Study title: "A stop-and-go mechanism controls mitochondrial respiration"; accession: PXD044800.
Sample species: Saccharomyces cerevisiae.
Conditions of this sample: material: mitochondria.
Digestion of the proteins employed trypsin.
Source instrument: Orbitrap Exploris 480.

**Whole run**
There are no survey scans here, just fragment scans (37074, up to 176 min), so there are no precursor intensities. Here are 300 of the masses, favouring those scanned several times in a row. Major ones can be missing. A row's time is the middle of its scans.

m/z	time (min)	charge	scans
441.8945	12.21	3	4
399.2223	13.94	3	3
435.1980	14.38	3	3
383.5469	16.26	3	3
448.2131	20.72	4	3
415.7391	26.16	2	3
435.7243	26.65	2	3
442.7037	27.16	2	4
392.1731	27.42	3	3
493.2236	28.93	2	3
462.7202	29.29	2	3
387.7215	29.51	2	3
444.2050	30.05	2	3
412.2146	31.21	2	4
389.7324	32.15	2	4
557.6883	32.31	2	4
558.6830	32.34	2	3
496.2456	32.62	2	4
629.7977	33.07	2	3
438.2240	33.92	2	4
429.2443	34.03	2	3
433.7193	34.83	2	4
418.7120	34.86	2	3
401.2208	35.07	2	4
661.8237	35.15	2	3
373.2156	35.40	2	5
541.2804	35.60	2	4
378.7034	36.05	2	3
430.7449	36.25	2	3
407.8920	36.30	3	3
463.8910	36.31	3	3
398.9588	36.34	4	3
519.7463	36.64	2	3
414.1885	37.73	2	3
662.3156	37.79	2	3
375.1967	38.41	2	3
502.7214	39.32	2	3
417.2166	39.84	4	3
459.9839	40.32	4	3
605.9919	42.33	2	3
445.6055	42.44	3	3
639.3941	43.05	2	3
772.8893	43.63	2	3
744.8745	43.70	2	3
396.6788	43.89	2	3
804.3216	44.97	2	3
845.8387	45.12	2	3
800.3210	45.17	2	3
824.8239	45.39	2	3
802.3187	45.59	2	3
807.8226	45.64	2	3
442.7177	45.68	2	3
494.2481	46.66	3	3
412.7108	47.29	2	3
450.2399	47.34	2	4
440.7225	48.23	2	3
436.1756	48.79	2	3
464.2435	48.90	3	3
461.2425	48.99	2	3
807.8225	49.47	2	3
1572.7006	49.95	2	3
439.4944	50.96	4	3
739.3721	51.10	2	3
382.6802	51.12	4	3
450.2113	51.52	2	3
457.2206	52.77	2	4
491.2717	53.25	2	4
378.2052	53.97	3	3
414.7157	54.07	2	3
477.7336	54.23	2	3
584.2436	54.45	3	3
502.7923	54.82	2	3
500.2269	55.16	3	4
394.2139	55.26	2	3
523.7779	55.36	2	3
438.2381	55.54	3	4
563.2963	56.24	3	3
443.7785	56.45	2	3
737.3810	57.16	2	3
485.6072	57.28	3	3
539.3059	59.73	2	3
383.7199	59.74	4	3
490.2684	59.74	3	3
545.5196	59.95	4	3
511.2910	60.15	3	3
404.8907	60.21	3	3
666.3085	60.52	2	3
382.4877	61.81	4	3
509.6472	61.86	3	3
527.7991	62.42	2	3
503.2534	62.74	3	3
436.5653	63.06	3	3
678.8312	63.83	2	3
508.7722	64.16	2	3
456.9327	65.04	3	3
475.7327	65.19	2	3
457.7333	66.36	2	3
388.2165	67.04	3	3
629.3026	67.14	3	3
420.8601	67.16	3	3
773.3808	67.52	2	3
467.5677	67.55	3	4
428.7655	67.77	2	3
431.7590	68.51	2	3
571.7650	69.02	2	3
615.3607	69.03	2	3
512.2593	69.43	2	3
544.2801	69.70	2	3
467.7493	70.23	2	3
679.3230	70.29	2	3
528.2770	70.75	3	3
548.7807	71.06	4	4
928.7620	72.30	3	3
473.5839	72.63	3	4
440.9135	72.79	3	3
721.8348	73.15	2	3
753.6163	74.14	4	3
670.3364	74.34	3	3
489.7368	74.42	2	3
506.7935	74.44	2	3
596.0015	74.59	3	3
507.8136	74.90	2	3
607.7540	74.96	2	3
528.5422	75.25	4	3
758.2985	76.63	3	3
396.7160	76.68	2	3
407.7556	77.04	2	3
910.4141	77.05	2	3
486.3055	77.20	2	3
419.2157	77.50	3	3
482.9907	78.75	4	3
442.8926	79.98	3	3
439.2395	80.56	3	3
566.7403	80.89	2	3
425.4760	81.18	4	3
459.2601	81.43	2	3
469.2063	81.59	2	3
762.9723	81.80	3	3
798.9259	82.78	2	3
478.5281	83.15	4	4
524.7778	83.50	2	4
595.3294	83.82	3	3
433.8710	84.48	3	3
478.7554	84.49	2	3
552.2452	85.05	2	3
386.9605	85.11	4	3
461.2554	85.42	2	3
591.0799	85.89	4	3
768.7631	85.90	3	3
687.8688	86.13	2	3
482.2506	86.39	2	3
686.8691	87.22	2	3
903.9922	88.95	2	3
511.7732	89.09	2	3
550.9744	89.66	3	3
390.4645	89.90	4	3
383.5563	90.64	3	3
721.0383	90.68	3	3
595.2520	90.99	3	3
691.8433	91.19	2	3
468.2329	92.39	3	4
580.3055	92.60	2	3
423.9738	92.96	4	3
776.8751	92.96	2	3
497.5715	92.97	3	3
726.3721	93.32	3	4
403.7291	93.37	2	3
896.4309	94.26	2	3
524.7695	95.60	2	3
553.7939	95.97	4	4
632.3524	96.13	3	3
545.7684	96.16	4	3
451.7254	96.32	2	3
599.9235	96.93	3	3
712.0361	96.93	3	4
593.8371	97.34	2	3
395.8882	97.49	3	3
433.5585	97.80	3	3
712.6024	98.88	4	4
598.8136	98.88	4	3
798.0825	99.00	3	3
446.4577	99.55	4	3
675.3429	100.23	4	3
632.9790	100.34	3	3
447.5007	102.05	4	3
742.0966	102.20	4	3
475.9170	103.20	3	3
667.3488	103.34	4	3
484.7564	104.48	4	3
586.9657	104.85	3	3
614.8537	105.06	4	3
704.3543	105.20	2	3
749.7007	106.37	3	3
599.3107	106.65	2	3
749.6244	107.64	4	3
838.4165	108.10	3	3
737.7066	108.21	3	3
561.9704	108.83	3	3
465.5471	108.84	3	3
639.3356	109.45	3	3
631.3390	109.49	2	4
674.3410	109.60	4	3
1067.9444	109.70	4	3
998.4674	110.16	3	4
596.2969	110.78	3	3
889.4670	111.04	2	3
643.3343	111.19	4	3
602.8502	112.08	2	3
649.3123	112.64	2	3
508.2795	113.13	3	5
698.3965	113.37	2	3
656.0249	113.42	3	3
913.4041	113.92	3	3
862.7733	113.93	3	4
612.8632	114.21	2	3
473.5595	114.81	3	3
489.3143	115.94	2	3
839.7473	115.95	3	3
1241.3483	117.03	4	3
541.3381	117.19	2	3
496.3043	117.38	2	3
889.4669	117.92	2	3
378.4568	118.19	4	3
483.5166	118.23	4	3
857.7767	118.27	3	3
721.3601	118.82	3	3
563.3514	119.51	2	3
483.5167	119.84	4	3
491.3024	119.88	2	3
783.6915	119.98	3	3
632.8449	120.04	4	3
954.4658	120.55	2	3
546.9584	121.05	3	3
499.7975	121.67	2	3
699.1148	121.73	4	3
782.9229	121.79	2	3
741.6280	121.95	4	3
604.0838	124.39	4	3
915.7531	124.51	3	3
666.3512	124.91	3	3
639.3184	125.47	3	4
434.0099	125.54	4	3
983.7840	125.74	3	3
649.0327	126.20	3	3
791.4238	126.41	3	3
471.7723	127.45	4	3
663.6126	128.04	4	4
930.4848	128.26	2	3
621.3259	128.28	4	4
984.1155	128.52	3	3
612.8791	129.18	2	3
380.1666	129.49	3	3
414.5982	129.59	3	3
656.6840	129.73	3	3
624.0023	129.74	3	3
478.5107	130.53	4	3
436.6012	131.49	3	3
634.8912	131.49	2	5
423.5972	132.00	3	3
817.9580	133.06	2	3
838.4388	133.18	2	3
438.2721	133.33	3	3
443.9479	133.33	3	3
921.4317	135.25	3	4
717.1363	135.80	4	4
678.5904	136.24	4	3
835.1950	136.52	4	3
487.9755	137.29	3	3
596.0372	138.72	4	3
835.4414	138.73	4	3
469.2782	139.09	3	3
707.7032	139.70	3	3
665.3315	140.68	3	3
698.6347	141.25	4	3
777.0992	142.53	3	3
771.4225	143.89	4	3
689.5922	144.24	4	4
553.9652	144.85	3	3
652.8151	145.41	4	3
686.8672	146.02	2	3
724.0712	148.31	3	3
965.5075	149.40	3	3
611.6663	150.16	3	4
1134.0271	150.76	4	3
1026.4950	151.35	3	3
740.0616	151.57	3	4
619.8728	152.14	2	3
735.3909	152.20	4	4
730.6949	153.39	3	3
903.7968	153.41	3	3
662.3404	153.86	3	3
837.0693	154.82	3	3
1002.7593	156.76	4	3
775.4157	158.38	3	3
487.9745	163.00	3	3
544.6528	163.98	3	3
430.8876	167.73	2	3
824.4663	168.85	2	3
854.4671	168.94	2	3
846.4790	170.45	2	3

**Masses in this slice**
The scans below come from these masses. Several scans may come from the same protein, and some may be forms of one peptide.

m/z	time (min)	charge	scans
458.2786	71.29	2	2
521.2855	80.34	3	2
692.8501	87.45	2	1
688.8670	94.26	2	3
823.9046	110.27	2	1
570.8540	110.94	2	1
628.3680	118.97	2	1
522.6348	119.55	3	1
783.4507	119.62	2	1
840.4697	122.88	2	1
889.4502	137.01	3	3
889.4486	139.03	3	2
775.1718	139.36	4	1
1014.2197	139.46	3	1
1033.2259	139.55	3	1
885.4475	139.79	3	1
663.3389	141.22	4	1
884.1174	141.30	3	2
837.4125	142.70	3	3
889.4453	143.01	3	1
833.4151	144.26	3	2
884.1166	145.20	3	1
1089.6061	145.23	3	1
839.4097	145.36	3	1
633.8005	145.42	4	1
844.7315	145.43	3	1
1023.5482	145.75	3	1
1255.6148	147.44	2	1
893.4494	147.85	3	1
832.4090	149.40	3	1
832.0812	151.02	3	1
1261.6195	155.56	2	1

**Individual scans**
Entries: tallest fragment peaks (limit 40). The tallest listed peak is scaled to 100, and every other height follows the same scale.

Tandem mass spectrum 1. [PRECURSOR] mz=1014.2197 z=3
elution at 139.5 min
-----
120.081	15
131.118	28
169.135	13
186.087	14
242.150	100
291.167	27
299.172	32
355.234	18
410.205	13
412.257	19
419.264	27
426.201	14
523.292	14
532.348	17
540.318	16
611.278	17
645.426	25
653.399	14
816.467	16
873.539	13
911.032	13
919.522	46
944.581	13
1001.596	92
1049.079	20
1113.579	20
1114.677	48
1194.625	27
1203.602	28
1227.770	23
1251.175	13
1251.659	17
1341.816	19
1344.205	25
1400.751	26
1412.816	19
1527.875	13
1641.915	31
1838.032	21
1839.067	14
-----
Top candidate: LQLGQLYESGNPVNDANLLGAEVLIKGSK [near certain, 99%]
Protein: Cytochrome b-c1 complex subunit 1, mitochondrial (COR1, P07256)
Peak annotations: 186.087: int. GQ, 242.150: b2, 291.167: y3, 299.172: int. QLG, 355.234: b3, 412.257: b4, 419.264: y4, 426.201: int. PVND, 523.292: b5-NH3, 532.348: y5, 540.318: b5, 611.278: int. PVNDAN, 645.426: y6, 653.399: b6, 816.467: b7, 873.539: y8, 919.522: y18++, 944.581: y9, 1001.596: y10, 1114.677: y11, 1194.625: y23++, 1203.602: b11, 1227.770: y12, 1251.175: y24++, 1341.816: y13, 1527.875: y15, 1641.915: y16, 1838.032: y18

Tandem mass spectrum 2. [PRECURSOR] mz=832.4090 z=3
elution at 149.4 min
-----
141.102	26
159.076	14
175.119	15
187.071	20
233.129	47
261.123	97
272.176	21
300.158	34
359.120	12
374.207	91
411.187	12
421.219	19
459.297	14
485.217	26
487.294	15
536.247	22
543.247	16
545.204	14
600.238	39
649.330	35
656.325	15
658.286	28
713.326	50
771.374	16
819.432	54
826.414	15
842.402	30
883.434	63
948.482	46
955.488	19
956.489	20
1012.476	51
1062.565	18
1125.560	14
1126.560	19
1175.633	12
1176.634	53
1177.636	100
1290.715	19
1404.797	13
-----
Top candidate: LWDQDIAIAGTGQ[Deamidated]IEGLLDYM[Oxidation]R [likely, 80%]; alternatively LWDQDIAIAGTGQIEGLLDYM[Oxidation]R selected as M+1 [long shot, 10%]
Deamidation and a 13C precursor both add about 1 Da.
Protein: Cytochrome b-c1 complex subunit 1, mitochondrial (COR1, P07256)
Peak annotations (top candidate): 175.119: y1, 272.176: a2, 359.120: int. DQD, 421.219: y3-CH4SO, 485.217: y3, 536.247: y4-CH4SO, 600.238: y4, 649.330: y5-CH4SO, 656.325: y11++, 658.286: b5, 713.326: y5, 771.374: b6, 819.432: y7-CH4SO, 826.414: y6, 842.402: b7, 883.434: y7, 948.482: y8-CH4SO, 955.488: b8, 956.489: b8 iso1, 1012.476: y8, 1125.560: y9, 1126.560: y9 iso1

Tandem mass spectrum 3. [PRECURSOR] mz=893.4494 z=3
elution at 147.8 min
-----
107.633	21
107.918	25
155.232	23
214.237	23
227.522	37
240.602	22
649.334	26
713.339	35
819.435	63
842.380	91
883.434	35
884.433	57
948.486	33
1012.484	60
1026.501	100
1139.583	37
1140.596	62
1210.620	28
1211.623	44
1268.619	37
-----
Top candidate: [Formyl]-RLWDQDIAIAGTGQIEGLLDYM[Oxidation]R [long shot, 30%]; alternatively anything else [likely, 70%]
Protein: Cytochrome b-c1 complex subunit 1, mitochondrial (COR1, P07256), if the peptide is right
Peak annotations: 649.334: y5-CH4SO, 819.435: y7-CH4SO, 842.380: b6, 883.434: y7, 1012.484: y8, 1026.501: b8, 1139.583: b9, 1210.620: b10

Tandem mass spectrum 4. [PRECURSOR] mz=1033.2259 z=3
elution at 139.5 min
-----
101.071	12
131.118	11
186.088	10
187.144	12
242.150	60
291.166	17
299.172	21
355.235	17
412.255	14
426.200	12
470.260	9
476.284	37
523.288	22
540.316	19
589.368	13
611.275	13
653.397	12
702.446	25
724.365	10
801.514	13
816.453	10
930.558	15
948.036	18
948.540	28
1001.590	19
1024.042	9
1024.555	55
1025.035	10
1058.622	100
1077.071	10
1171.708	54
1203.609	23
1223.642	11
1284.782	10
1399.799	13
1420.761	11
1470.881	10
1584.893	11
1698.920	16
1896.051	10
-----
Against scan 1, the neutral mass is about 57.02 Da heavier. The peaks in common include that scan's b2, b3, b4, b5, b6, b7, b11 and y3. Moved by the same mass: that scan's y4 to 476.284, y5 to 589.368, y6 to 702.446, y8 to 930.558, y9 to 1001.590.
Top candidate: LQLGQLYESGNPVNDANLLGAEVLIK[Carbamidomethyl]GSK [likely, 75%]; alternatively anything else [long shot, 25%]
Protein: Cytochrome b-c1 complex subunit 1, mitochondrial (COR1, P07256), if the peptide is right
Peak annotations: 101.071: imm. Q, 186.088: int. GQ, 242.150: b2, 291.166: y3, 299.172: int. QLG, 355.235: b3, 412.255: b4, 426.200: int. PVND, 476.284: y4, 523.288: b5-NH3, 540.316: b5, 589.368: y5, 611.275: int. PVNDAN, 653.397: b6, 702.446: y6, 801.514: y7, 816.453: b7, 930.558: y8, 948.036: y18++, 948.540: y18++ iso1, 1001.590: y9, 1024.555: y20-H2O++, 1025.035: y20-NH3++, 1058.622: y10, 1077.071: y21++, 1171.708: y11, 1203.609: b11, 1284.782: y12, 1584.893: y15, 1698.920: y16

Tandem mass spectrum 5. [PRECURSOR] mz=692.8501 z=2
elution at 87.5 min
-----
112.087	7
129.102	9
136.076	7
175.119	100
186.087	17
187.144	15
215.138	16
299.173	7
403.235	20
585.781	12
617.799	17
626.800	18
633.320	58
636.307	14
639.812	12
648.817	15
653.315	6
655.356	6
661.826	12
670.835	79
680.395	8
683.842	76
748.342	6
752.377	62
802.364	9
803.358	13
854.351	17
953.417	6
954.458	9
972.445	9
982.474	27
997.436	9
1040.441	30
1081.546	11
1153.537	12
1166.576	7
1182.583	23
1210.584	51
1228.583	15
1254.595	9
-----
Top candidate: LTISVTDTEVER + a sodium ion in place of a proton (+21.982 Da) (site open) [very likely, 90%]
Protein: Cytochrome b-c1 complex subunit 1, mitochondrial (COR1, P07256)
Peak annotations: 112.087: imm. R-NH3, 175.119: y1, 187.144: a2, 215.138: b2, 403.235: y3, 585.781: y10++, 633.320: y5, 636.307: y11++, 683.842: precursor-H2O++, 752.377: b7, 854.351: y7-NH3, 953.417: y8-NH3, 982.474: b9, 1040.441: y9-NH3, 1081.546: b10, 1153.537: y10-NH3, 1182.583: a11, 1210.584: b11, 1254.595: y11-NH3

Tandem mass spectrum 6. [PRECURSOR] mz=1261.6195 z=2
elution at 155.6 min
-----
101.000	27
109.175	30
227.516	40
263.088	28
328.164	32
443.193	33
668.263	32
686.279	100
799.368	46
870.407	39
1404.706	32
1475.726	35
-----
Top candidate: [Formyl]-LWDQDIAIAGTGQIEGLLDYM[Oxidation]R [toss-up, 40%]; alternatively anything else [toss-up, 60%]
Protein: Cytochrome b-c1 complex subunit 1, mitochondrial (COR1, P07256), if the peptide is right
Peak annotations: 328.164: b2, 443.193: b3, 668.263: b5-H2O, 686.279: b5, 799.368: b6, 870.407: b7, 1404.706: y13-CH4SO

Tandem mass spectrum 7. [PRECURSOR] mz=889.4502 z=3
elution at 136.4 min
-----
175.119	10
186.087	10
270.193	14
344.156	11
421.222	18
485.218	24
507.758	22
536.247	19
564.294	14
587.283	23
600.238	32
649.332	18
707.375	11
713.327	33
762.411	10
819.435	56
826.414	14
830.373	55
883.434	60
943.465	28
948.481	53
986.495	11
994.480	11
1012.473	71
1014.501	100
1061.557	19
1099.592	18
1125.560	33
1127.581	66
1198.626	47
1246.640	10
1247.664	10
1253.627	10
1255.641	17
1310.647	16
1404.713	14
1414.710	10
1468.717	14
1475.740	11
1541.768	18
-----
Top candidate: RLW[Oxidation]DQDIAIAGTGQIEGLLDYM[Oxidation]R [likely, 70%]; alternatively anything else [long shot, 30%]
Protein: Cytochrome b-c1 complex subunit 1, mitochondrial (COR1, P07256), if the peptide is right
Peak annotations: 175.119: y1, 186.087: int. GQ, 270.193: b2, 344.156: int. GTGQ, 421.222: y3-CH4SO, 485.218: y3, 507.758: b8++, 536.247: y4-CH4SO, 564.294: b9++, 587.283: b4, 600.238: y4, 649.332: y5-CH4SO, 713.327: y5, 762.411: y6-CH4SO, 819.435: y7-CH4SO, 826.414: y6, 830.373: b6, 883.434: y7, 943.465: b7, 948.481: y8-CH4SO, 994.480: y8-H2O, 1012.473: y8, 1014.501: b8, 1061.557: y9-CH4SO, 1099.592: a9, 1125.560: y9, 1127.581: b9, 1198.626: b10, 1246.640: y11-CH4SO, 1253.627: y10, 1255.641: b11, 1310.647: y11, 1404.713: y13-CH4SO, 1468.717: y13, 1475.740: y14-CH4SO, 1541.768: b14

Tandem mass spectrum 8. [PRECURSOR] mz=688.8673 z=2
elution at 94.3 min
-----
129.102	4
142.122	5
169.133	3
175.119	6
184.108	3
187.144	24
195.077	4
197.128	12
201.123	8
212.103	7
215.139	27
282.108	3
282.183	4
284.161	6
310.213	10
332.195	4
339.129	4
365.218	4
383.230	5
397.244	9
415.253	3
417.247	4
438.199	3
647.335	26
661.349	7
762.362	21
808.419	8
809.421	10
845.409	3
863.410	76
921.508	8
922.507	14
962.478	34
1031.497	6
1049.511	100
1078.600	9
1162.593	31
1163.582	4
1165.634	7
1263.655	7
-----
Top candidate: LTISVTDTEVE[Methyl]R [very likely, 85%]; alternatively anything else [long shot, 15%]
Protein: Cytochrome b-c1 complex subunit 1, mitochondrial (COR1, P07256)
Peak annotations: 175.119: y1, 187.144: a2, 197.128: b2-H2O, 201.123: int. IS, 215.139: b2, 310.213: b3-H2O, 397.244: b4-H2O, 415.253: b4, 417.247: y3, 647.335: y5, 762.362: y6, 863.410: y7, 962.478: y8, 1031.497: y9-H2O, 1049.511: y9, 1162.593: y10

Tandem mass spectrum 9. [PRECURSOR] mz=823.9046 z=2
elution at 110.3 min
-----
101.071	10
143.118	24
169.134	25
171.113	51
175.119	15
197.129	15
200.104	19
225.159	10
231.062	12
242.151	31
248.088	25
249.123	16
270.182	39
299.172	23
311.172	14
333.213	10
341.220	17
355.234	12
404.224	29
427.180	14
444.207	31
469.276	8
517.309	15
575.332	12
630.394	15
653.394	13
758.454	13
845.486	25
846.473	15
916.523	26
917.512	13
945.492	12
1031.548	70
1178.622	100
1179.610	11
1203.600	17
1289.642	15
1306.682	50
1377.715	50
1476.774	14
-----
Against scan 1, this peptide measures about 1393.84 Da lighter. Recurring here: scan 1's b2, b3, b6 and b11.
Top candidate: LQLGQLYESGNPVND [very likely, 90%]
Protein: Cytochrome b-c1 complex subunit 1, mitochondrial (COR1, P07256)
Peak annotations: 101.071: imm. Q, 231.062: y2-NH3, 242.151: b2, 248.088: y2, 355.234: b3, 427.180: y4-NH3, 444.207: y4, 653.394: b6, 917.512: a8, 945.492: b8, 1203.600: b11

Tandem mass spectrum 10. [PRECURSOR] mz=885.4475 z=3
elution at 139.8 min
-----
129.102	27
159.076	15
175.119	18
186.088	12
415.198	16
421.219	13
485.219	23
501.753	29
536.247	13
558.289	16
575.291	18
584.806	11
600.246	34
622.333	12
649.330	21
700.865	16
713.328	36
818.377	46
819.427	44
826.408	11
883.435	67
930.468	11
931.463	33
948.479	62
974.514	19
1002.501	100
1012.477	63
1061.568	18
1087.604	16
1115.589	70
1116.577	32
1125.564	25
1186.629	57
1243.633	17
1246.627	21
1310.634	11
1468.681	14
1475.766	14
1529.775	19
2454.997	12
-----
Top candidate: RLW[Trp->Kynurenin]DQDIAIAGTGQIEGLLDYM[Oxidation]R [very likely, 85%]; alternatively anything else [long shot, 15%]
Protein: Cytochrome b-c1 complex subunit 1, mitochondrial (COR1, P07256)
Peak annotations: 159.076: int. GT, 175.119: y1, 186.088: int. GQ, 421.219: y3-CH4SO, 485.219: y3, 501.753: b8++, 536.247: y4-CH4SO, 558.289: b9++, 575.291: b4, 584.806: b10-H2O++, 600.246: y4, 622.333: b11++, 649.330: y5-CH4SO, 713.328: y5, 818.377: b6, 826.408: y6, 883.435: y7, 931.463: b7, 948.479: y8-CH4SO, 1002.501: b8, 1012.477: y8, 1061.568: y9-CH4SO, 1115.589: b9, 1125.564: y9, 1186.629: b10, 1243.633: b11, 1310.634: y11, 1529.775: b14

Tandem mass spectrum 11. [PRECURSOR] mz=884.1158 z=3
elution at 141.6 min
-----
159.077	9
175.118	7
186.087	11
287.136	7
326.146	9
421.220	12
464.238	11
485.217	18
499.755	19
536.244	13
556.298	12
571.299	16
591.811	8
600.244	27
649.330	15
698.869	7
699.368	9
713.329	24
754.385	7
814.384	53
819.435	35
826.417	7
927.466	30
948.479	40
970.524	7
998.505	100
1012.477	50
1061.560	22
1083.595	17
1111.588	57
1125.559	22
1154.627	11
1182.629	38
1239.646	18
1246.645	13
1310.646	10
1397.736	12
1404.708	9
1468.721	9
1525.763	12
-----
Compared with scan 10, this peptide measures about 4.00 Da lighter. Recurring here: that scan's y1, y3, y4, y5, y6, y8, y9 and y11. Shifted by that mass, divided by the ion's charge: scan 10's b4 to 571.299, b6 to 814.384, b7 to 927.466, b8 to 998.505, b8++ to 499.755.
Top candidate: RLWDQDIAIAGTGQIEGLLDYM[Oxidation]R [near certain, 99%]
Protein: Cytochrome b-c1 complex subunit 1, mitochondrial (COR1, P07256)
Peak annotations: 159.077: int. GT, 175.118: y1, 186.087: int. GQ, 287.136: int. TGQ, 421.220: y3-CH4SO, 464.238: b7++, 485.217: y3, 499.755: b8++, 536.244: y4-CH4SO, 556.298: b9++, 571.299: b4, 591.811: b10++, 600.244: y4, 649.330: y5-CH4SO, 713.329: y5, 754.385: b14-H2O++, 814.384: b6, 819.435: y7-CH4SO, 826.417: y6, 927.466: b7, 948.479: y8-CH4SO, 998.505: b8, 1012.477: y8, 1061.560: y9-CH4SO, 1083.595: a9, 1111.588: b9, 1125.559: y9, 1154.627: a10, 1182.629: b10, 1239.646: b11, 1246.645: y11-CH4SO, 1310.646: y11, 1404.708: y13-CH4SO, 1468.721: y13, 1525.763: b14

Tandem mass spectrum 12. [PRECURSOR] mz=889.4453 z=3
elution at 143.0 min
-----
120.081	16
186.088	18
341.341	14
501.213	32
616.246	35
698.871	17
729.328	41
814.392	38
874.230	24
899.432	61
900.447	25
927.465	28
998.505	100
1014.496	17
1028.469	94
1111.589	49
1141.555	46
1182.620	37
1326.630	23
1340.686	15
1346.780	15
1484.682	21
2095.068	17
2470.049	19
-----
Relative to scan 11, the neutral mass is about 15.99 Da heavier. Shared peaks include scan 11's b6, b7, b8, b9 and b10. Shifted by that mass: scan 11's y3 to 501.213, y4 to 616.246, y5 to 729.328, y8 to 1028.469, y9 to 1141.555.
Top candidate: RLWDQDIAIAGTGQIEGLLDYM[Dioxidation]R [very likely, 85%]; alternatively anything else [long shot, 15%]
Protein: Cytochrome b-c1 complex subunit 1, mitochondrial (COR1, P07256)
Peak annotations: 186.088: int. GQ, 501.213: y3, 616.246: y4, 729.328: y5, 814.392: b6, 899.432: y7, 927.465: b7, 998.505: b8, 1028.469: y8, 1111.589: b9, 1141.555: y9, 1182.620: b10, 1326.630: y11, 1340.686: b12, 1484.682: y13

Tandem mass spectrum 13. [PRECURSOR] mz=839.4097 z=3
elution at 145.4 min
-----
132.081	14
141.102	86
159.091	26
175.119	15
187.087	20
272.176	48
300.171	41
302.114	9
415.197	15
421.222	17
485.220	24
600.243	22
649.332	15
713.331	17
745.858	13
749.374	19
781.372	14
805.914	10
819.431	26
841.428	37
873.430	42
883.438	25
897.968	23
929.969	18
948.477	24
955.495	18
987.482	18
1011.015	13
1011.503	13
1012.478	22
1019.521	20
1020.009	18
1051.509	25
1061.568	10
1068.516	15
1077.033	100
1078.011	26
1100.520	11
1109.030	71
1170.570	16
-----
Against scan 11, the neutral mass is about 134.12 Da lighter. Recurring here: that scan's y1, y3, y4 and y5.
Top candidate: LWDQDIAIAGTGQIEGLLDYM[Oxidation]R and a sodium ion in place of a proton (+21.982 Da), position not fixed by the fragments [very likely, 90%]
Protein: Cytochrome b-c1 complex subunit 1, mitochondrial (COR1, P07256)
Peak annotations: 159.091: imm. W, 175.119: y1, 272.176: a2, 300.171: b2, 302.114: int. WD, 415.197: b3, 421.222: y3-CH4SO, 485.220: y3, 600.243: y4, 649.332: y5-CH4SO, 713.331: y5, 745.858: y13++, 749.374: y14-CH4SO++, 781.372: y14++, 841.428: y16-CH4SO++, 873.430: y16++, 883.438: y7, 897.968: y17-CH4SO++, 929.969: y17++, 955.495: b8, 987.482: y18++, 1019.521: y19-CH4SO++, 1051.509: y19++, 1077.033: y20-CH4SO++, 1100.520: y20-NH3++, 1109.030: y20++

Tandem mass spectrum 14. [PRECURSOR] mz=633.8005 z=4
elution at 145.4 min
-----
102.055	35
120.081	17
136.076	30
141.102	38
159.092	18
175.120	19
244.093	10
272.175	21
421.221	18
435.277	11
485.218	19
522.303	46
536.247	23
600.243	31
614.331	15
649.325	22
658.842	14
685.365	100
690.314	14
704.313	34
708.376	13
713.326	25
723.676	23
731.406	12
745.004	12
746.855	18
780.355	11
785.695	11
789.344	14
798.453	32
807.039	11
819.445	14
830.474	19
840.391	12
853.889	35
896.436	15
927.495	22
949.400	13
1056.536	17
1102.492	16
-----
Top candidate: LWDQDIAIAGTGQIEGLLDYM[Oxidation]R, carrying a potassium ion in place of a proton (+37.956 Da) at an undetermined site [toss-up, 40%]; alternatively anything else [toss-up, 60%]
Protein: Cytochrome b-c1 complex subunit 1, mitochondrial (COR1, P07256), if the peptide is right
Peak annotations: 136.076: imm. Y, 159.092: imm. W, 175.120: y1, 272.175: a2, 421.221: y3-CH4SO, 485.218: y3, 536.247: y4-CH4SO, 600.243: y4, 649.325: y5-CH4SO, 713.326: y5, 780.355: y14-H2O++, 789.344: y14++

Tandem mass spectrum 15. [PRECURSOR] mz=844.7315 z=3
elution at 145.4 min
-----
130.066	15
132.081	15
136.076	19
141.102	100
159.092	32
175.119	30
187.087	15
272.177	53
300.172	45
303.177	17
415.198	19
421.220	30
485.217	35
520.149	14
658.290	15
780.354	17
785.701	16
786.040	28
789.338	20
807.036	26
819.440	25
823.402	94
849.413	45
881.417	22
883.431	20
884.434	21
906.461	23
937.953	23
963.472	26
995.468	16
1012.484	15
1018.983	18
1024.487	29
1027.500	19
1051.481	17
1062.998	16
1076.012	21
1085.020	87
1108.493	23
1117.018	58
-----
Top candidate: LWDQDIAIAGTGQIEGLLDYM[Oxidation]R + a potassium ion in place of a proton (+37.956 Da) (site open) [toss-up, 40%]; alternatively anything else [toss-up, 60%]
Protein: Cytochrome b-c1 complex subunit 1, mitochondrial (COR1, P07256), if the peptide is right
Peak annotations: 136.076: imm. Y, 159.092: imm. W, 175.119: y1, 272.177: a2, 300.172: b2, 415.198: b3, 421.220: y3-CH4SO, 485.217: y3, 658.290: b5, 780.354: y14-H2O++, 807.036: y21+++, 819.440: y7-CH4SO, 823.402: precursor-CH4SO+++, 849.413: y16-CH4SO++, 881.417: y16++, 883.431: y7, 884.434: y7 iso1, 937.953: y17++, 963.472: y18-CH4SO++, 995.468: y18++, 1085.020: y20-CH4SO++, 1108.493: y20-NH3++, 1117.018: y20++

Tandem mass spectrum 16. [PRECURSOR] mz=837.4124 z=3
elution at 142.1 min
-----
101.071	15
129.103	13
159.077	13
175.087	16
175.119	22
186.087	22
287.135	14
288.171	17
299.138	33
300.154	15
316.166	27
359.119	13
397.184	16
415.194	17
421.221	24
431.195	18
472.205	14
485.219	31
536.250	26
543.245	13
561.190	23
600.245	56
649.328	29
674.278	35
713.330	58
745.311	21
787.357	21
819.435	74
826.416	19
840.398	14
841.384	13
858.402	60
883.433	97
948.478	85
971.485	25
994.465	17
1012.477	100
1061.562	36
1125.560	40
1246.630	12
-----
Against scan 13, this peptide measures about 5.99 Da lighter. Shared peaks include scan 13's y1, y3, y4, y5 and y7.
Top candidate: LW[Oxidation]DQDIAIAGTGQIEGLLDYM[Oxidation]R [likely, 75%]; alternatively anything else [long shot, 25%]
Protein: Cytochrome b-c1 complex subunit 1, mitochondrial (COR1, P07256), if the peptide is right
Peak annotations: 101.071: imm. Q, 159.077: int. GT, 175.119: y1, 186.087: int. GQ, 287.135: int. TGQ, 288.171: a2, 300.154: int. DIA, 316.166: b2, 359.119: int. DQD, 421.221: y3-CH4SO, 431.195: b3, 472.205: int. DQDI, 485.219: y3, 536.250: y4-CH4SO, 561.190: int. W[Oxidation]DQD, 600.245: y4, 649.328: y5-CH4SO, 674.278: b5, 713.330: y5, 787.357: b6, 819.435: y7-CH4SO, 826.416: y6, 840.398: b7-H2O, 858.402: b7, 883.433: y7, 948.478: y8-CH4SO, 971.485: b8, 994.465: y8-H2O, 1012.477: y8, 1061.562: y9-CH4SO, 1125.560: y9

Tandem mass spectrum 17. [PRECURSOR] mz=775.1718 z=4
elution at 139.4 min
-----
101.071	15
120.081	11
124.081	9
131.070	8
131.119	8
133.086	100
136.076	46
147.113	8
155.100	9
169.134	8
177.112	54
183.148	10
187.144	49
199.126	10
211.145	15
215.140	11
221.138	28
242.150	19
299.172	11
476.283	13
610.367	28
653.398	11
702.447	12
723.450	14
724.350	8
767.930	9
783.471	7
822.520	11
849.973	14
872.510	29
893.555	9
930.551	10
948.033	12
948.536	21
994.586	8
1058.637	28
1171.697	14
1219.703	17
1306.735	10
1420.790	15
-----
Top candidate: LQLGQLYESGNPVNDANLLGAEVLIK[Carbamidomethyl]GSK [long shot, 35%]; alternatively anything else [likely, 65%]
Protein: Cytochrome b-c1 complex subunit 1, mitochondrial (COR1, P07256), if the peptide is right
Peak annotations: 101.071: imm. Q, 136.076: imm. Y, 147.113: y1, 242.150: b2, 299.172: int. QLG, 476.283: y4, 653.398: b6, 702.447: y6, 849.973: y16++, 930.551: y8, 948.033: y18++, 948.536: y18++ iso1, 1058.637: y10, 1171.697: y11

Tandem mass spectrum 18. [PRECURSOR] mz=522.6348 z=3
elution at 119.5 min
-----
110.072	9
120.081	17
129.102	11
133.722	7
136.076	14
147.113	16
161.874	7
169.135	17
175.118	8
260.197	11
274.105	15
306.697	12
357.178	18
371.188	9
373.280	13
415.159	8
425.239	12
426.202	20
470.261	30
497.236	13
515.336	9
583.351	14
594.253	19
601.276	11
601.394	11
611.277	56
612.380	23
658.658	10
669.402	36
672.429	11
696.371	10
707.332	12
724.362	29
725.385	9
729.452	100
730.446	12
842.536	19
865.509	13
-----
Top candidate: PVNDANLLGAEVLIK [near certain, 99%]
Protein: Cytochrome b-c1 complex subunit 1, mitochondrial (COR1, P07256)
Peak annotations: 129.102: y1-H2O, 147.113: y1, 169.135: a2, 260.197: y2, 357.178: int. GAEV, 373.280: y3, 415.159: int. NDAN, 426.202: b4, 497.236: b5, 594.253: b6-NH3, 601.394: y5, 611.277: b6, 672.429: y6, 696.371: a7, 707.332: b7-NH3, 724.362: b7, 729.452: y7, 842.536: y8

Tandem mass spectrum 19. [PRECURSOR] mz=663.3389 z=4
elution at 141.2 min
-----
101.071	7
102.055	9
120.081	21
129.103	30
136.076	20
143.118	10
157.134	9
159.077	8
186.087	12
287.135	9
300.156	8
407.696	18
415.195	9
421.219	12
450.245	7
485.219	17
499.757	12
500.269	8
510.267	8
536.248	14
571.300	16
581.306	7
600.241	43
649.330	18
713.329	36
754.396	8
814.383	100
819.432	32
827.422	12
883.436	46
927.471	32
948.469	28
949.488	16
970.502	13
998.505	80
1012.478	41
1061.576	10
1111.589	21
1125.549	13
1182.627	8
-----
Same neutral mass as scan 11, in a different charge state and at about the same time. The peaks in common include that scan's b8, b8++, b9, b10, y3, y4, y5 and y8.
Top candidate: RLWDQDIAIAGTGQIEGLLDYM[Oxidation]R [near certain, 99%]
Protein: Cytochrome b-c1 complex subunit 1, mitochondrial (COR1, P07256)
Peak annotations: 101.071: imm. Q, 102.055: imm. E, 136.076: imm. Y, 159.077: int. GT, 186.087: int. GQ, 287.135: int. TGQ, 300.156: int. DIA, 407.696: b6++, 415.195: int. LWD, 421.219: y3-CH4SO, 485.219: y3, 499.757: b8++, 536.248: y4-CH4SO, 571.300: b4, 600.241: y4, 649.330: y5-CH4SO, 713.329: y5, 814.383: b6, 819.432: y7-CH4SO, 883.436: y7, 927.471: b7, 998.505: b8, 1012.478: y8, 1111.589: b9, 1182.627: b10

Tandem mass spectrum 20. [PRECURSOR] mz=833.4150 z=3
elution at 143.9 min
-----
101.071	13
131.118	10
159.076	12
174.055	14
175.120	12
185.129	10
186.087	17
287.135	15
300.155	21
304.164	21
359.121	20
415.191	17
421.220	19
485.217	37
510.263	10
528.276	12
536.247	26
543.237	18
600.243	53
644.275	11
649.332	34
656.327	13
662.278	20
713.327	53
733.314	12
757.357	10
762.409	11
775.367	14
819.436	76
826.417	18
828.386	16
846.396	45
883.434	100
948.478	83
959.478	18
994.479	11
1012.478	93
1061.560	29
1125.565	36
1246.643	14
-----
Compared with scan 10, this peptide measures about 156.10 Da lighter. Shared peaks include scan 10's y1, y3, y4, y5, y6, y7, y8 and y9. Shifted by that mass: scan 10's b6 to 662.278 (b5 here), b7 to 775.367 (b6 here), b8 to 846.396 (b7 here), b9 to 959.478 (b8 here).
Top candidate: LW[Trp->Kynurenin]DQDIAIAGTGQIEGLLDYM[Oxidation]R [very likely, 85%]; alternatively anything else [long shot, 15%]
Protein: Cytochrome b-c1 complex subunit 1, mitochondrial (COR1, P07256)
Peak annotations: 101.071: imm. Q, 159.076: int. GT, 175.120: y1, 185.129: int. IA, 186.087: int. GQ, 287.135: int. TGQ, 300.155: int. DIA, 304.164: b2, 359.121: int. DQD, 421.220: y3-CH4SO, 485.217: y3, 536.247: y4-CH4SO, 600.243: y4, 644.275: b5-H2O, 649.332: y5-CH4SO, 662.278: b5, 713.327: y5, 757.357: b6-H2O, 762.409: y6-CH4SO, 775.367: b6, 819.436: y7-CH4SO, 826.417: y6, 828.386: b7-H2O, 846.396: b7, 883.434: y7, 948.478: y8-CH4SO, 959.478: b8, 994.479: y8-H2O, 1012.478: y8, 1061.560: y9-CH4SO, 1125.565: y9, 1246.643: y11-CH4SO

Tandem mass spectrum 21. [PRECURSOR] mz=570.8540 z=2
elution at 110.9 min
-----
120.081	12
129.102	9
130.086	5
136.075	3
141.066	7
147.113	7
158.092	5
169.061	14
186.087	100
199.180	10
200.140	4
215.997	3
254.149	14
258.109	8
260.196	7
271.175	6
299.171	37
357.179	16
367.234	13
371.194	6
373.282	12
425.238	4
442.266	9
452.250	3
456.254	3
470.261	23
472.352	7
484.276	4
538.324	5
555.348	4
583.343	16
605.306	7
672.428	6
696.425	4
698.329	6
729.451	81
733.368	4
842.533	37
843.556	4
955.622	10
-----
Compared with scan 18, this peptide measures about 425.19 Da lighter. The peaks in common include that scan's y1, y2, y3, y6, y7 and y8. Moved by the same mass: that scan's b6 to 186.087 (b2 here), b7 to 299.171 (b3 here).
Top candidate: ANLLGAEVLIK [near certain, 99%]
Protein: Cytochrome b-c1 complex subunit 1, mitochondrial (COR1, P07256)
Peak annotations: 129.102: y1-H2O, 130.086: y1-NH3, 147.113: y1, 158.092: a2, 169.061: b2-NH3, 186.087: b2, 258.109: int. GAE, 260.196: y2, 271.175: a3, 299.171: b3, 357.179: int. GAEV, 371.194: int. LGAE, 373.282: y3, 452.250: b5-NH3, 472.352: y4, 672.428: y6, 729.451: y7, 842.533: y8, 955.622: y9

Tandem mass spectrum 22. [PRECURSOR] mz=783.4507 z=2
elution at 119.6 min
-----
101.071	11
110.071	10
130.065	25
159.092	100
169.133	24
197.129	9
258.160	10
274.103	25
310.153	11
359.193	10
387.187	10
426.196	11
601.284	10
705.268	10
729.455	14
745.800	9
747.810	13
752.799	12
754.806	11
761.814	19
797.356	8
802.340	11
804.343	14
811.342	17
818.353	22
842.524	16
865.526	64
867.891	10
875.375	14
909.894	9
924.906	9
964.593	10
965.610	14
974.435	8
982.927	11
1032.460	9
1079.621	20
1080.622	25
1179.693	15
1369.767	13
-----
The same neutral mass as scan 18, at another charge and at about the same time. Shared peaks include scan 18's b4, y7 and y8.
Top candidate: PVNDANLLGAEVLIK [likely, 70%]; alternatively anything else [long shot, 30%]
Protein: Cytochrome b-c1 complex subunit 1, mitochondrial (COR1, P07256), if the peptide is right
Peak annotations: 169.133: a2, 197.129: b2, 426.196: b4, 729.455: y7, 842.524: y8, 1369.767: y13

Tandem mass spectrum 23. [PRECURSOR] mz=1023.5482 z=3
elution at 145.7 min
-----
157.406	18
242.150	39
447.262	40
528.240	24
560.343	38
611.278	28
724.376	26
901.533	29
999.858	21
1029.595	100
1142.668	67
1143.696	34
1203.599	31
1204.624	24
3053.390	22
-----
Top candidate: LQLGQLYESGNPVNDANLLGAEVLIK[Formyl]GSK [toss-up, 40%]; alternatively anything else [toss-up, 60%]
Protein: Cytochrome b-c1 complex subunit 1, mitochondrial (COR1, P07256), if the peptide is right
Peak annotations: 242.150: b2, 447.262: y4, 560.343: y5, 611.278: int. PVNDAN, 901.533: y8, 1029.595: y10, 1142.668: y11, 1203.599: b11

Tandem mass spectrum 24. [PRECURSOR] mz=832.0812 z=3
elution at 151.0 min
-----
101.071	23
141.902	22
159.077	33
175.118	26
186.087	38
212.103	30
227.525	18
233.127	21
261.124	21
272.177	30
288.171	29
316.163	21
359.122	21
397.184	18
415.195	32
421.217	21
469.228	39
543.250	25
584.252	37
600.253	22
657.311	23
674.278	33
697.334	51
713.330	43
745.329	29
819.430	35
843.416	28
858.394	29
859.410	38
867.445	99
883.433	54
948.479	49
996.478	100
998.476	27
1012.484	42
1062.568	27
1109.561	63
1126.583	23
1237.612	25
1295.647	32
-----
Top candidate: LW[Oxidation]DQDIAIAGTGQIEGLLDYMR [likely, 65%]; alternatively anything else [long shot, 35%]
Protein: Cytochrome b-c1 complex subunit 1, mitochondrial (COR1, P07256), if the peptide is right
Peak annotations: 101.071: imm. Q, 159.077: int. GT, 175.118: y1, 186.087: int. GQ, 288.171: a2, 316.163: b2, 469.228: y3, 584.252: y4, 674.278: b5, 697.334: y5, 858.394: b7, 867.445: y7, 996.478: y8, 1109.561: y9, 1237.612: y10

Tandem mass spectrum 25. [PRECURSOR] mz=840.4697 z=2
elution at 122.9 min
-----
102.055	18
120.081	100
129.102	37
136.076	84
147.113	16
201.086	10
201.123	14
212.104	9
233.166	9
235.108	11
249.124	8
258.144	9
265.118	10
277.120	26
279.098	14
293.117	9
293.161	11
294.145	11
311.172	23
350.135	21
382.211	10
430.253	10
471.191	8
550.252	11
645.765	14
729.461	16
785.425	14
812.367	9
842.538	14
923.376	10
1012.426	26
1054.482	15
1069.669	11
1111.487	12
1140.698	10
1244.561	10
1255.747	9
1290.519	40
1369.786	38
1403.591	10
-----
Relative to scan 18, this peptide measures about 114.04 Da heavier. Shared peaks include scan 18's y1, y7 and y8.
Top candidate: NPVNDANLLGAEVLIK [near certain, 99%]
Protein: Cytochrome b-c1 complex subunit 1, mitochondrial (COR1, P07256)
Peak annotations: 102.055: imm. E, 129.102: y1-H2O, 147.113: y1, 212.104: b2, 293.161: b3-H2O, 294.145: b3-NH3, 311.172: b3, 729.461: y7, 842.538: y8, 1069.669: y10, 1140.698: y11, 1255.747: y12, 1369.786: y13

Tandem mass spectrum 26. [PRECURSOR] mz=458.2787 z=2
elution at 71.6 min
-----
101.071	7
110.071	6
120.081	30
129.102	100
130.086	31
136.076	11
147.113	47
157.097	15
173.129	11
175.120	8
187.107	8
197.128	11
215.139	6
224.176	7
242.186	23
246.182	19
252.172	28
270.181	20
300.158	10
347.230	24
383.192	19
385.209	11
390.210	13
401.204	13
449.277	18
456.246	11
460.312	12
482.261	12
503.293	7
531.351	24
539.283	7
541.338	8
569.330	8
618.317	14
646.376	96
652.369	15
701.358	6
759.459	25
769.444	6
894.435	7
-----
Top candidate: [Formyl]-KIDAITVK [very likely, 90%]
Protein: Cytochrome b-c1 complex subunit 1, mitochondrial (COR1, P07256)
Peak annotations: 129.102: a1, 130.086: y1-NH3, 147.113: y1, 157.097: b1, 197.128: int. IT-H2O, 215.139: int. IT, 242.186: a2, 246.182: y2, 252.172: b2-H2O, 270.181: b2, 300.158: int. IDA, 347.230: y3, 385.209: b3, 401.204: int. DAIT, 449.277: precursor-H2O++, 456.246: b4, 460.312: y4, 531.351: y5, 541.338: a5, 569.330: b5, 646.376: y6, 652.369: b6-H2O, 759.459: y7, 769.444: b7

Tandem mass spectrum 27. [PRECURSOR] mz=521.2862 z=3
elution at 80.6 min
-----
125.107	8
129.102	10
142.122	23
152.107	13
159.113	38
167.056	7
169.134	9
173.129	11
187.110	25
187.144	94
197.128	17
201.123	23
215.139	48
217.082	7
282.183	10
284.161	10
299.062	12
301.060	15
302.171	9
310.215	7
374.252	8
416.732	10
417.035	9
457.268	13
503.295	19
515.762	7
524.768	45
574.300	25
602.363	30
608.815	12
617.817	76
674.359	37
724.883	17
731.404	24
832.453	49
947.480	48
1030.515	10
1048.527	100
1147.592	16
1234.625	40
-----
Relative to scan 5, the neutral mass is about 177.15 Da heavier. Recurring here: scan 5's b2. Moved by the same mass, divided by the ion's charge: scan 5's y10++ to 674.359 (y12++ here), y11++ to 724.883 (y13++ here).
Top candidate: LTISVTDTEVERAK [near certain, 99%]
Protein: Cytochrome b-c1 complex subunit 1, mitochondrial (COR1, P07256)
Peak annotations: 129.102: y1-H2O, 159.113: int. SV-CO, 187.110: int. SV, 187.144: a2, 197.128: b2-H2O, 201.123: y2-NH3, 215.139: b2, 217.082: int. TD, 284.161: int. TIS-H2O, 302.171: int. TIS, 310.215: b3-H2O, 374.252: y3, 416.732: y7++, 503.295: y4, 515.762: y9-H2O++, 524.768: y9++, 574.300: y10++, 602.363: y5, 608.815: y11-H2O++, 617.817: y11++, 674.359: y12++, 724.883: y13++, 731.404: y6, 832.453: y7, 947.480: y8, 1030.515: y9-H2O, 1048.527: y9, 1147.592: y10, 1234.625: y11

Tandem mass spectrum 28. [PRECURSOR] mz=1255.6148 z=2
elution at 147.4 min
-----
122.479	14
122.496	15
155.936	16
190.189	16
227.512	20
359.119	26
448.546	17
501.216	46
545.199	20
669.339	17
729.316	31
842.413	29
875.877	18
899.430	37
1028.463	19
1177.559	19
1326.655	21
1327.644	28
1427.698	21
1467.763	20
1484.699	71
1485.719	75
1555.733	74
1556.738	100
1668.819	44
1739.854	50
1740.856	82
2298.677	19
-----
Relative to scan 12, the neutral mass is about 156.10 Da lighter. Shared peaks include scan 12's y3, y5, y7, y8, y11 and y13. Shifted by that mass: scan 12's b8 to 842.413 (b7 here).
Top candidate: LWDQDIAIAGTGQIEGLLDYM[Dioxidation]R [very likely, 85%]; alternatively anything else [long shot, 15%]
Protein: Cytochrome b-c1 complex subunit 1, mitochondrial (COR1, P07256)
Peak annotations: 359.119: int. DQD, 501.216: y3, 545.199: int. WDQD, 729.316: y5, 842.413: b7, 899.430: y7, 1028.463: y8, 1326.655: y11, 1427.698: y12, 1484.699: y13, 1555.733: y14, 1556.738: y14 iso1, 1668.819: b16, 1739.854: y16, 1740.856: y16 iso1

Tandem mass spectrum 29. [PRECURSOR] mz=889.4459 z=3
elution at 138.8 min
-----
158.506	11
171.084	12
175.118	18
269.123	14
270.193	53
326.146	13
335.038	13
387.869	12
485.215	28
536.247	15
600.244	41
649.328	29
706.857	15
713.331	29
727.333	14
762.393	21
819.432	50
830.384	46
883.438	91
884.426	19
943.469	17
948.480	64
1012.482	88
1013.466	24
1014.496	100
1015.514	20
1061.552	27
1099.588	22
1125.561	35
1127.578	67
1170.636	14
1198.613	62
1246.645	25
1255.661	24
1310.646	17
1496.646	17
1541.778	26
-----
Against scan 19, the neutral mass is about 15.99 Da heavier. Recurring here: that scan's y3, y4, y5, y7 and y8. Shifted by that mass: that scan's b6 to 830.384, b7 to 943.469, b8 to 1014.496, b9 to 1127.578, b10 to 1198.613.
Top candidate: RLW[Oxidation]DQDIAIAGTGQIEGLLDYM[Oxidation]R [likely, 70%]; alternatively anything else [long shot, 30%]
Protein: Cytochrome b-c1 complex subunit 1, mitochondrial (COR1, P07256), if the peptide is right
Peak annotations: 175.118: y1, 270.193: b2, 485.215: y3, 536.247: y4-CH4SO, 600.244: y4, 649.328: y5-CH4SO, 713.331: y5, 762.393: b14-H2O++, 819.432: b15-NH3++, 830.384: b6, 883.438: y7, 943.469: b7, 948.480: y8-CH4SO, 1012.482: y8, 1014.496: b8, 1099.588: a9, 1125.561: y9, 1127.578: b9, 1170.636: a10, 1198.613: b10, 1246.645: y11-CH4SO, 1255.661: b11, 1310.646: y11, 1541.778: b14

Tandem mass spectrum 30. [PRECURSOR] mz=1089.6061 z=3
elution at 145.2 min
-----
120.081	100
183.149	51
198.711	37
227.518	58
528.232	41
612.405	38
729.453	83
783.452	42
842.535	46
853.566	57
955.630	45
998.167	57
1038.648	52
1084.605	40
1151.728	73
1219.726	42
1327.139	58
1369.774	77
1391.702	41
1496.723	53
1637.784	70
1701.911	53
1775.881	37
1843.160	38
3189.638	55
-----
Top candidate: SLLK[Carbamidomethyl]LQLGQLYESGNPVNDANLLGAEVLIK [long shot, 30%]; alternatively [Carbamidomethyl]-SLLKLQLGQLYESGNPVNDANLLGAEVLIK [long shot, 10%]; alternatively anything else [toss-up, 60%]
Too few site-determining ions to place the modification firmly.
Protein: Cytochrome b-c1 complex subunit 1, mitochondrial (COR1, P07256), if the peptide is right
Peak annotations (top candidate): 612.405: b5, 729.453: y7, 783.452: y15++, 842.535: y8, 853.566: b7, 955.630: y9, 1038.648: b9, 1151.728: b10, 1369.774: y13, 1701.911: b15

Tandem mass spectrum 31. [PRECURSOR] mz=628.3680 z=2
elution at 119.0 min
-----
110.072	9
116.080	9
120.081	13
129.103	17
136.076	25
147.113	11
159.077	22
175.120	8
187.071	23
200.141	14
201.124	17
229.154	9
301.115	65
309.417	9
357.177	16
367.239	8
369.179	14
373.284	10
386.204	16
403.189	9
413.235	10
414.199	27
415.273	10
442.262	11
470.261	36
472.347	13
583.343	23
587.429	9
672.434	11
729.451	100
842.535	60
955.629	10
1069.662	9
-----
Relative to scan 21, the neutral mass is about 115.03 Da heavier. The peaks in common include that scan's y1, y3, y4, y6, y7 and y8. Shifted by that mass: that scan's b2 to 301.115 (b3 here), b3 to 414.199 (b4 here).
Top candidate: DANLLGAEVLIK [near certain, 99%]
Protein: Cytochrome b-c1 complex subunit 1, mitochondrial (COR1, P07256)
Peak annotations: 129.103: y1-H2O, 147.113: y1, 159.077: a2, 187.071: b2, 301.115: b3, 357.177: int. GAEV, 373.284: y3, 386.204: a4, 414.199: b4, 472.347: y4, 672.434: y6, 729.451: y7, 842.535: y8, 1069.662: y10

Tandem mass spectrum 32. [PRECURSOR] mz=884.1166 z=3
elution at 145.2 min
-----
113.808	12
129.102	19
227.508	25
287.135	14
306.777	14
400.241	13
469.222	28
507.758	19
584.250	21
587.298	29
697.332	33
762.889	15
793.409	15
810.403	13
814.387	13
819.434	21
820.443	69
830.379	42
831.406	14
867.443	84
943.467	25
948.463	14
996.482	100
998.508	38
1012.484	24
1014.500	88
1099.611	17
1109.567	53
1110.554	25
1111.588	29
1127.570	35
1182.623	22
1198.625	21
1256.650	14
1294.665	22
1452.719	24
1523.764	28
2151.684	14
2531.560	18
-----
Top candidate: RLW[Oxidation]DQDIAIAGTGQIEGLLDYMR [likely, 70%]; alternatively anything else [long shot, 30%]
Protein: Cytochrome b-c1 complex subunit 1, mitochondrial (COR1, P07256), if the peptide is right
Peak annotations: 287.135: int. TGQ, 469.222: y3, 507.758: b8++, 584.250: y4, 587.298: b4, 697.332: y5, 762.889: b14-NH3++, 810.403: y6, 819.434: b15-NH3++, 830.379: b6, 867.443: y7, 943.467: b7, 996.482: y8, 1014.500: b8, 1109.567: y9, 1110.554: b9-NH3, 1127.570: b9, 1198.625: b10, 1294.665: y11, 1452.719: y13, 1523.764: y14

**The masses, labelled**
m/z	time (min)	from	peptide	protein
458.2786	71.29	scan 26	[Formyl]-KIDAITVK	COR1
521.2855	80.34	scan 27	LTISVTDTEVERAK	COR1
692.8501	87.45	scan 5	LTISVTDTEVER with a sodium ion in place of a proton (+21.982 Da) (unlocalised)	COR1
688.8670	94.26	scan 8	LTISVTDTEVE[Methyl]R	COR1
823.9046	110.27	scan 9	LQLGQLYESGNPVND	COR1
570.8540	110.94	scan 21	ANLLGAEVLIK	COR1
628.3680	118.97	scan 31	DANLLGAEVLIK	COR1
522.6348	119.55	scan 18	PVNDANLLGAEVLIK	COR1
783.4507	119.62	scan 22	PVNDANLLGAEVLIK (uncertain)	COR1, if the peptide is right
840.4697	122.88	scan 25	NPVNDANLLGAEVLIK	COR1
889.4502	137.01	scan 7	RLW[Oxidation]DQDIAIAGTGQIEGLLDYM[Oxidation]R (uncertain)	COR1, if the peptide is right
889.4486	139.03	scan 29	RLW[Oxidation]DQDIAIAGTGQIEGLLDYM[Oxidation]R (uncertain)	COR1, if the peptide is right
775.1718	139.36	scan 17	LQLGQLYESGNPVNDANLLGAEVLIK[Carbamidomethyl]GSK (only a guess)	COR1, if the peptide is right
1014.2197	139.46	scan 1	LQLGQLYESGNPVNDANLLGAEVLIKGSK	COR1
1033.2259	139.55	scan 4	LQLGQLYESGNPVNDANLLGAEVLIK[Carbamidomethyl]GSK (uncertain)	COR1, if the peptide is right
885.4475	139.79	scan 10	RLW[Trp->Kynurenin]DQDIAIAGTGQIEGLLDYM[Oxidation]R	COR1
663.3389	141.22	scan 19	RLWDQDIAIAGTGQIEGLLDYM[Oxidation]R	COR1
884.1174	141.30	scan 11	RLWDQDIAIAGTGQIEGLLDYM[Oxidation]R	COR1
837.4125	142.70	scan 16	LW[Oxidation]DQDIAIAGTGQIEGLLDYM[Oxidation]R (uncertain)	COR1, if the peptide is right
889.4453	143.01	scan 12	RLWDQDIAIAGTGQIEGLLDYM[Dioxidation]R	COR1
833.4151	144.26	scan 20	LW[Trp->Kynurenin]DQDIAIAGTGQIEGLLDYM[Oxidation]R	COR1
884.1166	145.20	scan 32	RLW[Oxidation]DQDIAIAGTGQIEGLLDYMR (uncertain)	COR1, if the peptide is right
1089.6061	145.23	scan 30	SLLK[Carbamidomethyl]LQLGQLYESGNPVNDANLLGAEVLIK (only a guess)	COR1, if the peptide is right
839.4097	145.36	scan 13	LWDQDIAIAGTGQIEGLLDYM[Oxidation]R with a sodium ion in place of a proton (+21.982 Da); the site is not settled	COR1
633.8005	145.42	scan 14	LWDQDIAIAGTGQIEGLLDYM[Oxidation]R + a potassium ion in place of a proton (+37.956 Da) (site open) (only a guess)	COR1, if the peptide is right
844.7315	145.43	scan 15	LWDQDIAIAGTGQIEGLLDYM[Oxidation]R plus a potassium ion in place of a proton (+37.956 Da), site not determined (only a guess)	COR1, if the peptide is right
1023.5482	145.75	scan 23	LQLGQLYESGNPVNDANLLGAEVLIK[Formyl]GSK (only a guess)	COR1, if the peptide is right
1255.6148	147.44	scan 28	LWDQDIAIAGTGQIEGLLDYM[Dioxidation]R	COR1
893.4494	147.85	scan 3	[Formyl]-RLWDQDIAIAGTGQIEGLLDYM[Oxidation]R (only a guess)	COR1, if the peptide is right
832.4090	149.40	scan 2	LWDQDIAIAGTGQ[Deamidated]IEGLLDYM[Oxidation]R (uncertain)	COR1
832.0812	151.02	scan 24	LW[Oxidation]DQDIAIAGTGQIEGLLDYMR (uncertain)	COR1, if the peptide is right
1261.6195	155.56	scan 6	[Formyl]-LWDQDIAIAGTGQIEGLLDYM[Oxidation]R (only a guess)	COR1, if the peptide is right

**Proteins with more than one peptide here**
- Scans 1, 2, 5, 8, 9, 10, 11, 12, 13, 18, 19, 20, 21, 25, 26, 27, 28 and 31: 11 peptides of Cytochrome b-c1 complex subunit 1, mitochondrial (COR1, P07256). These scans cover residues 354-367, 372-400, 409-416 and 425-447 of its 457 residues. Scans 3, 4, 6, 7, 14, 15, 16, 17, 22, 23, 24, 29, 30 and 32 may belong here too.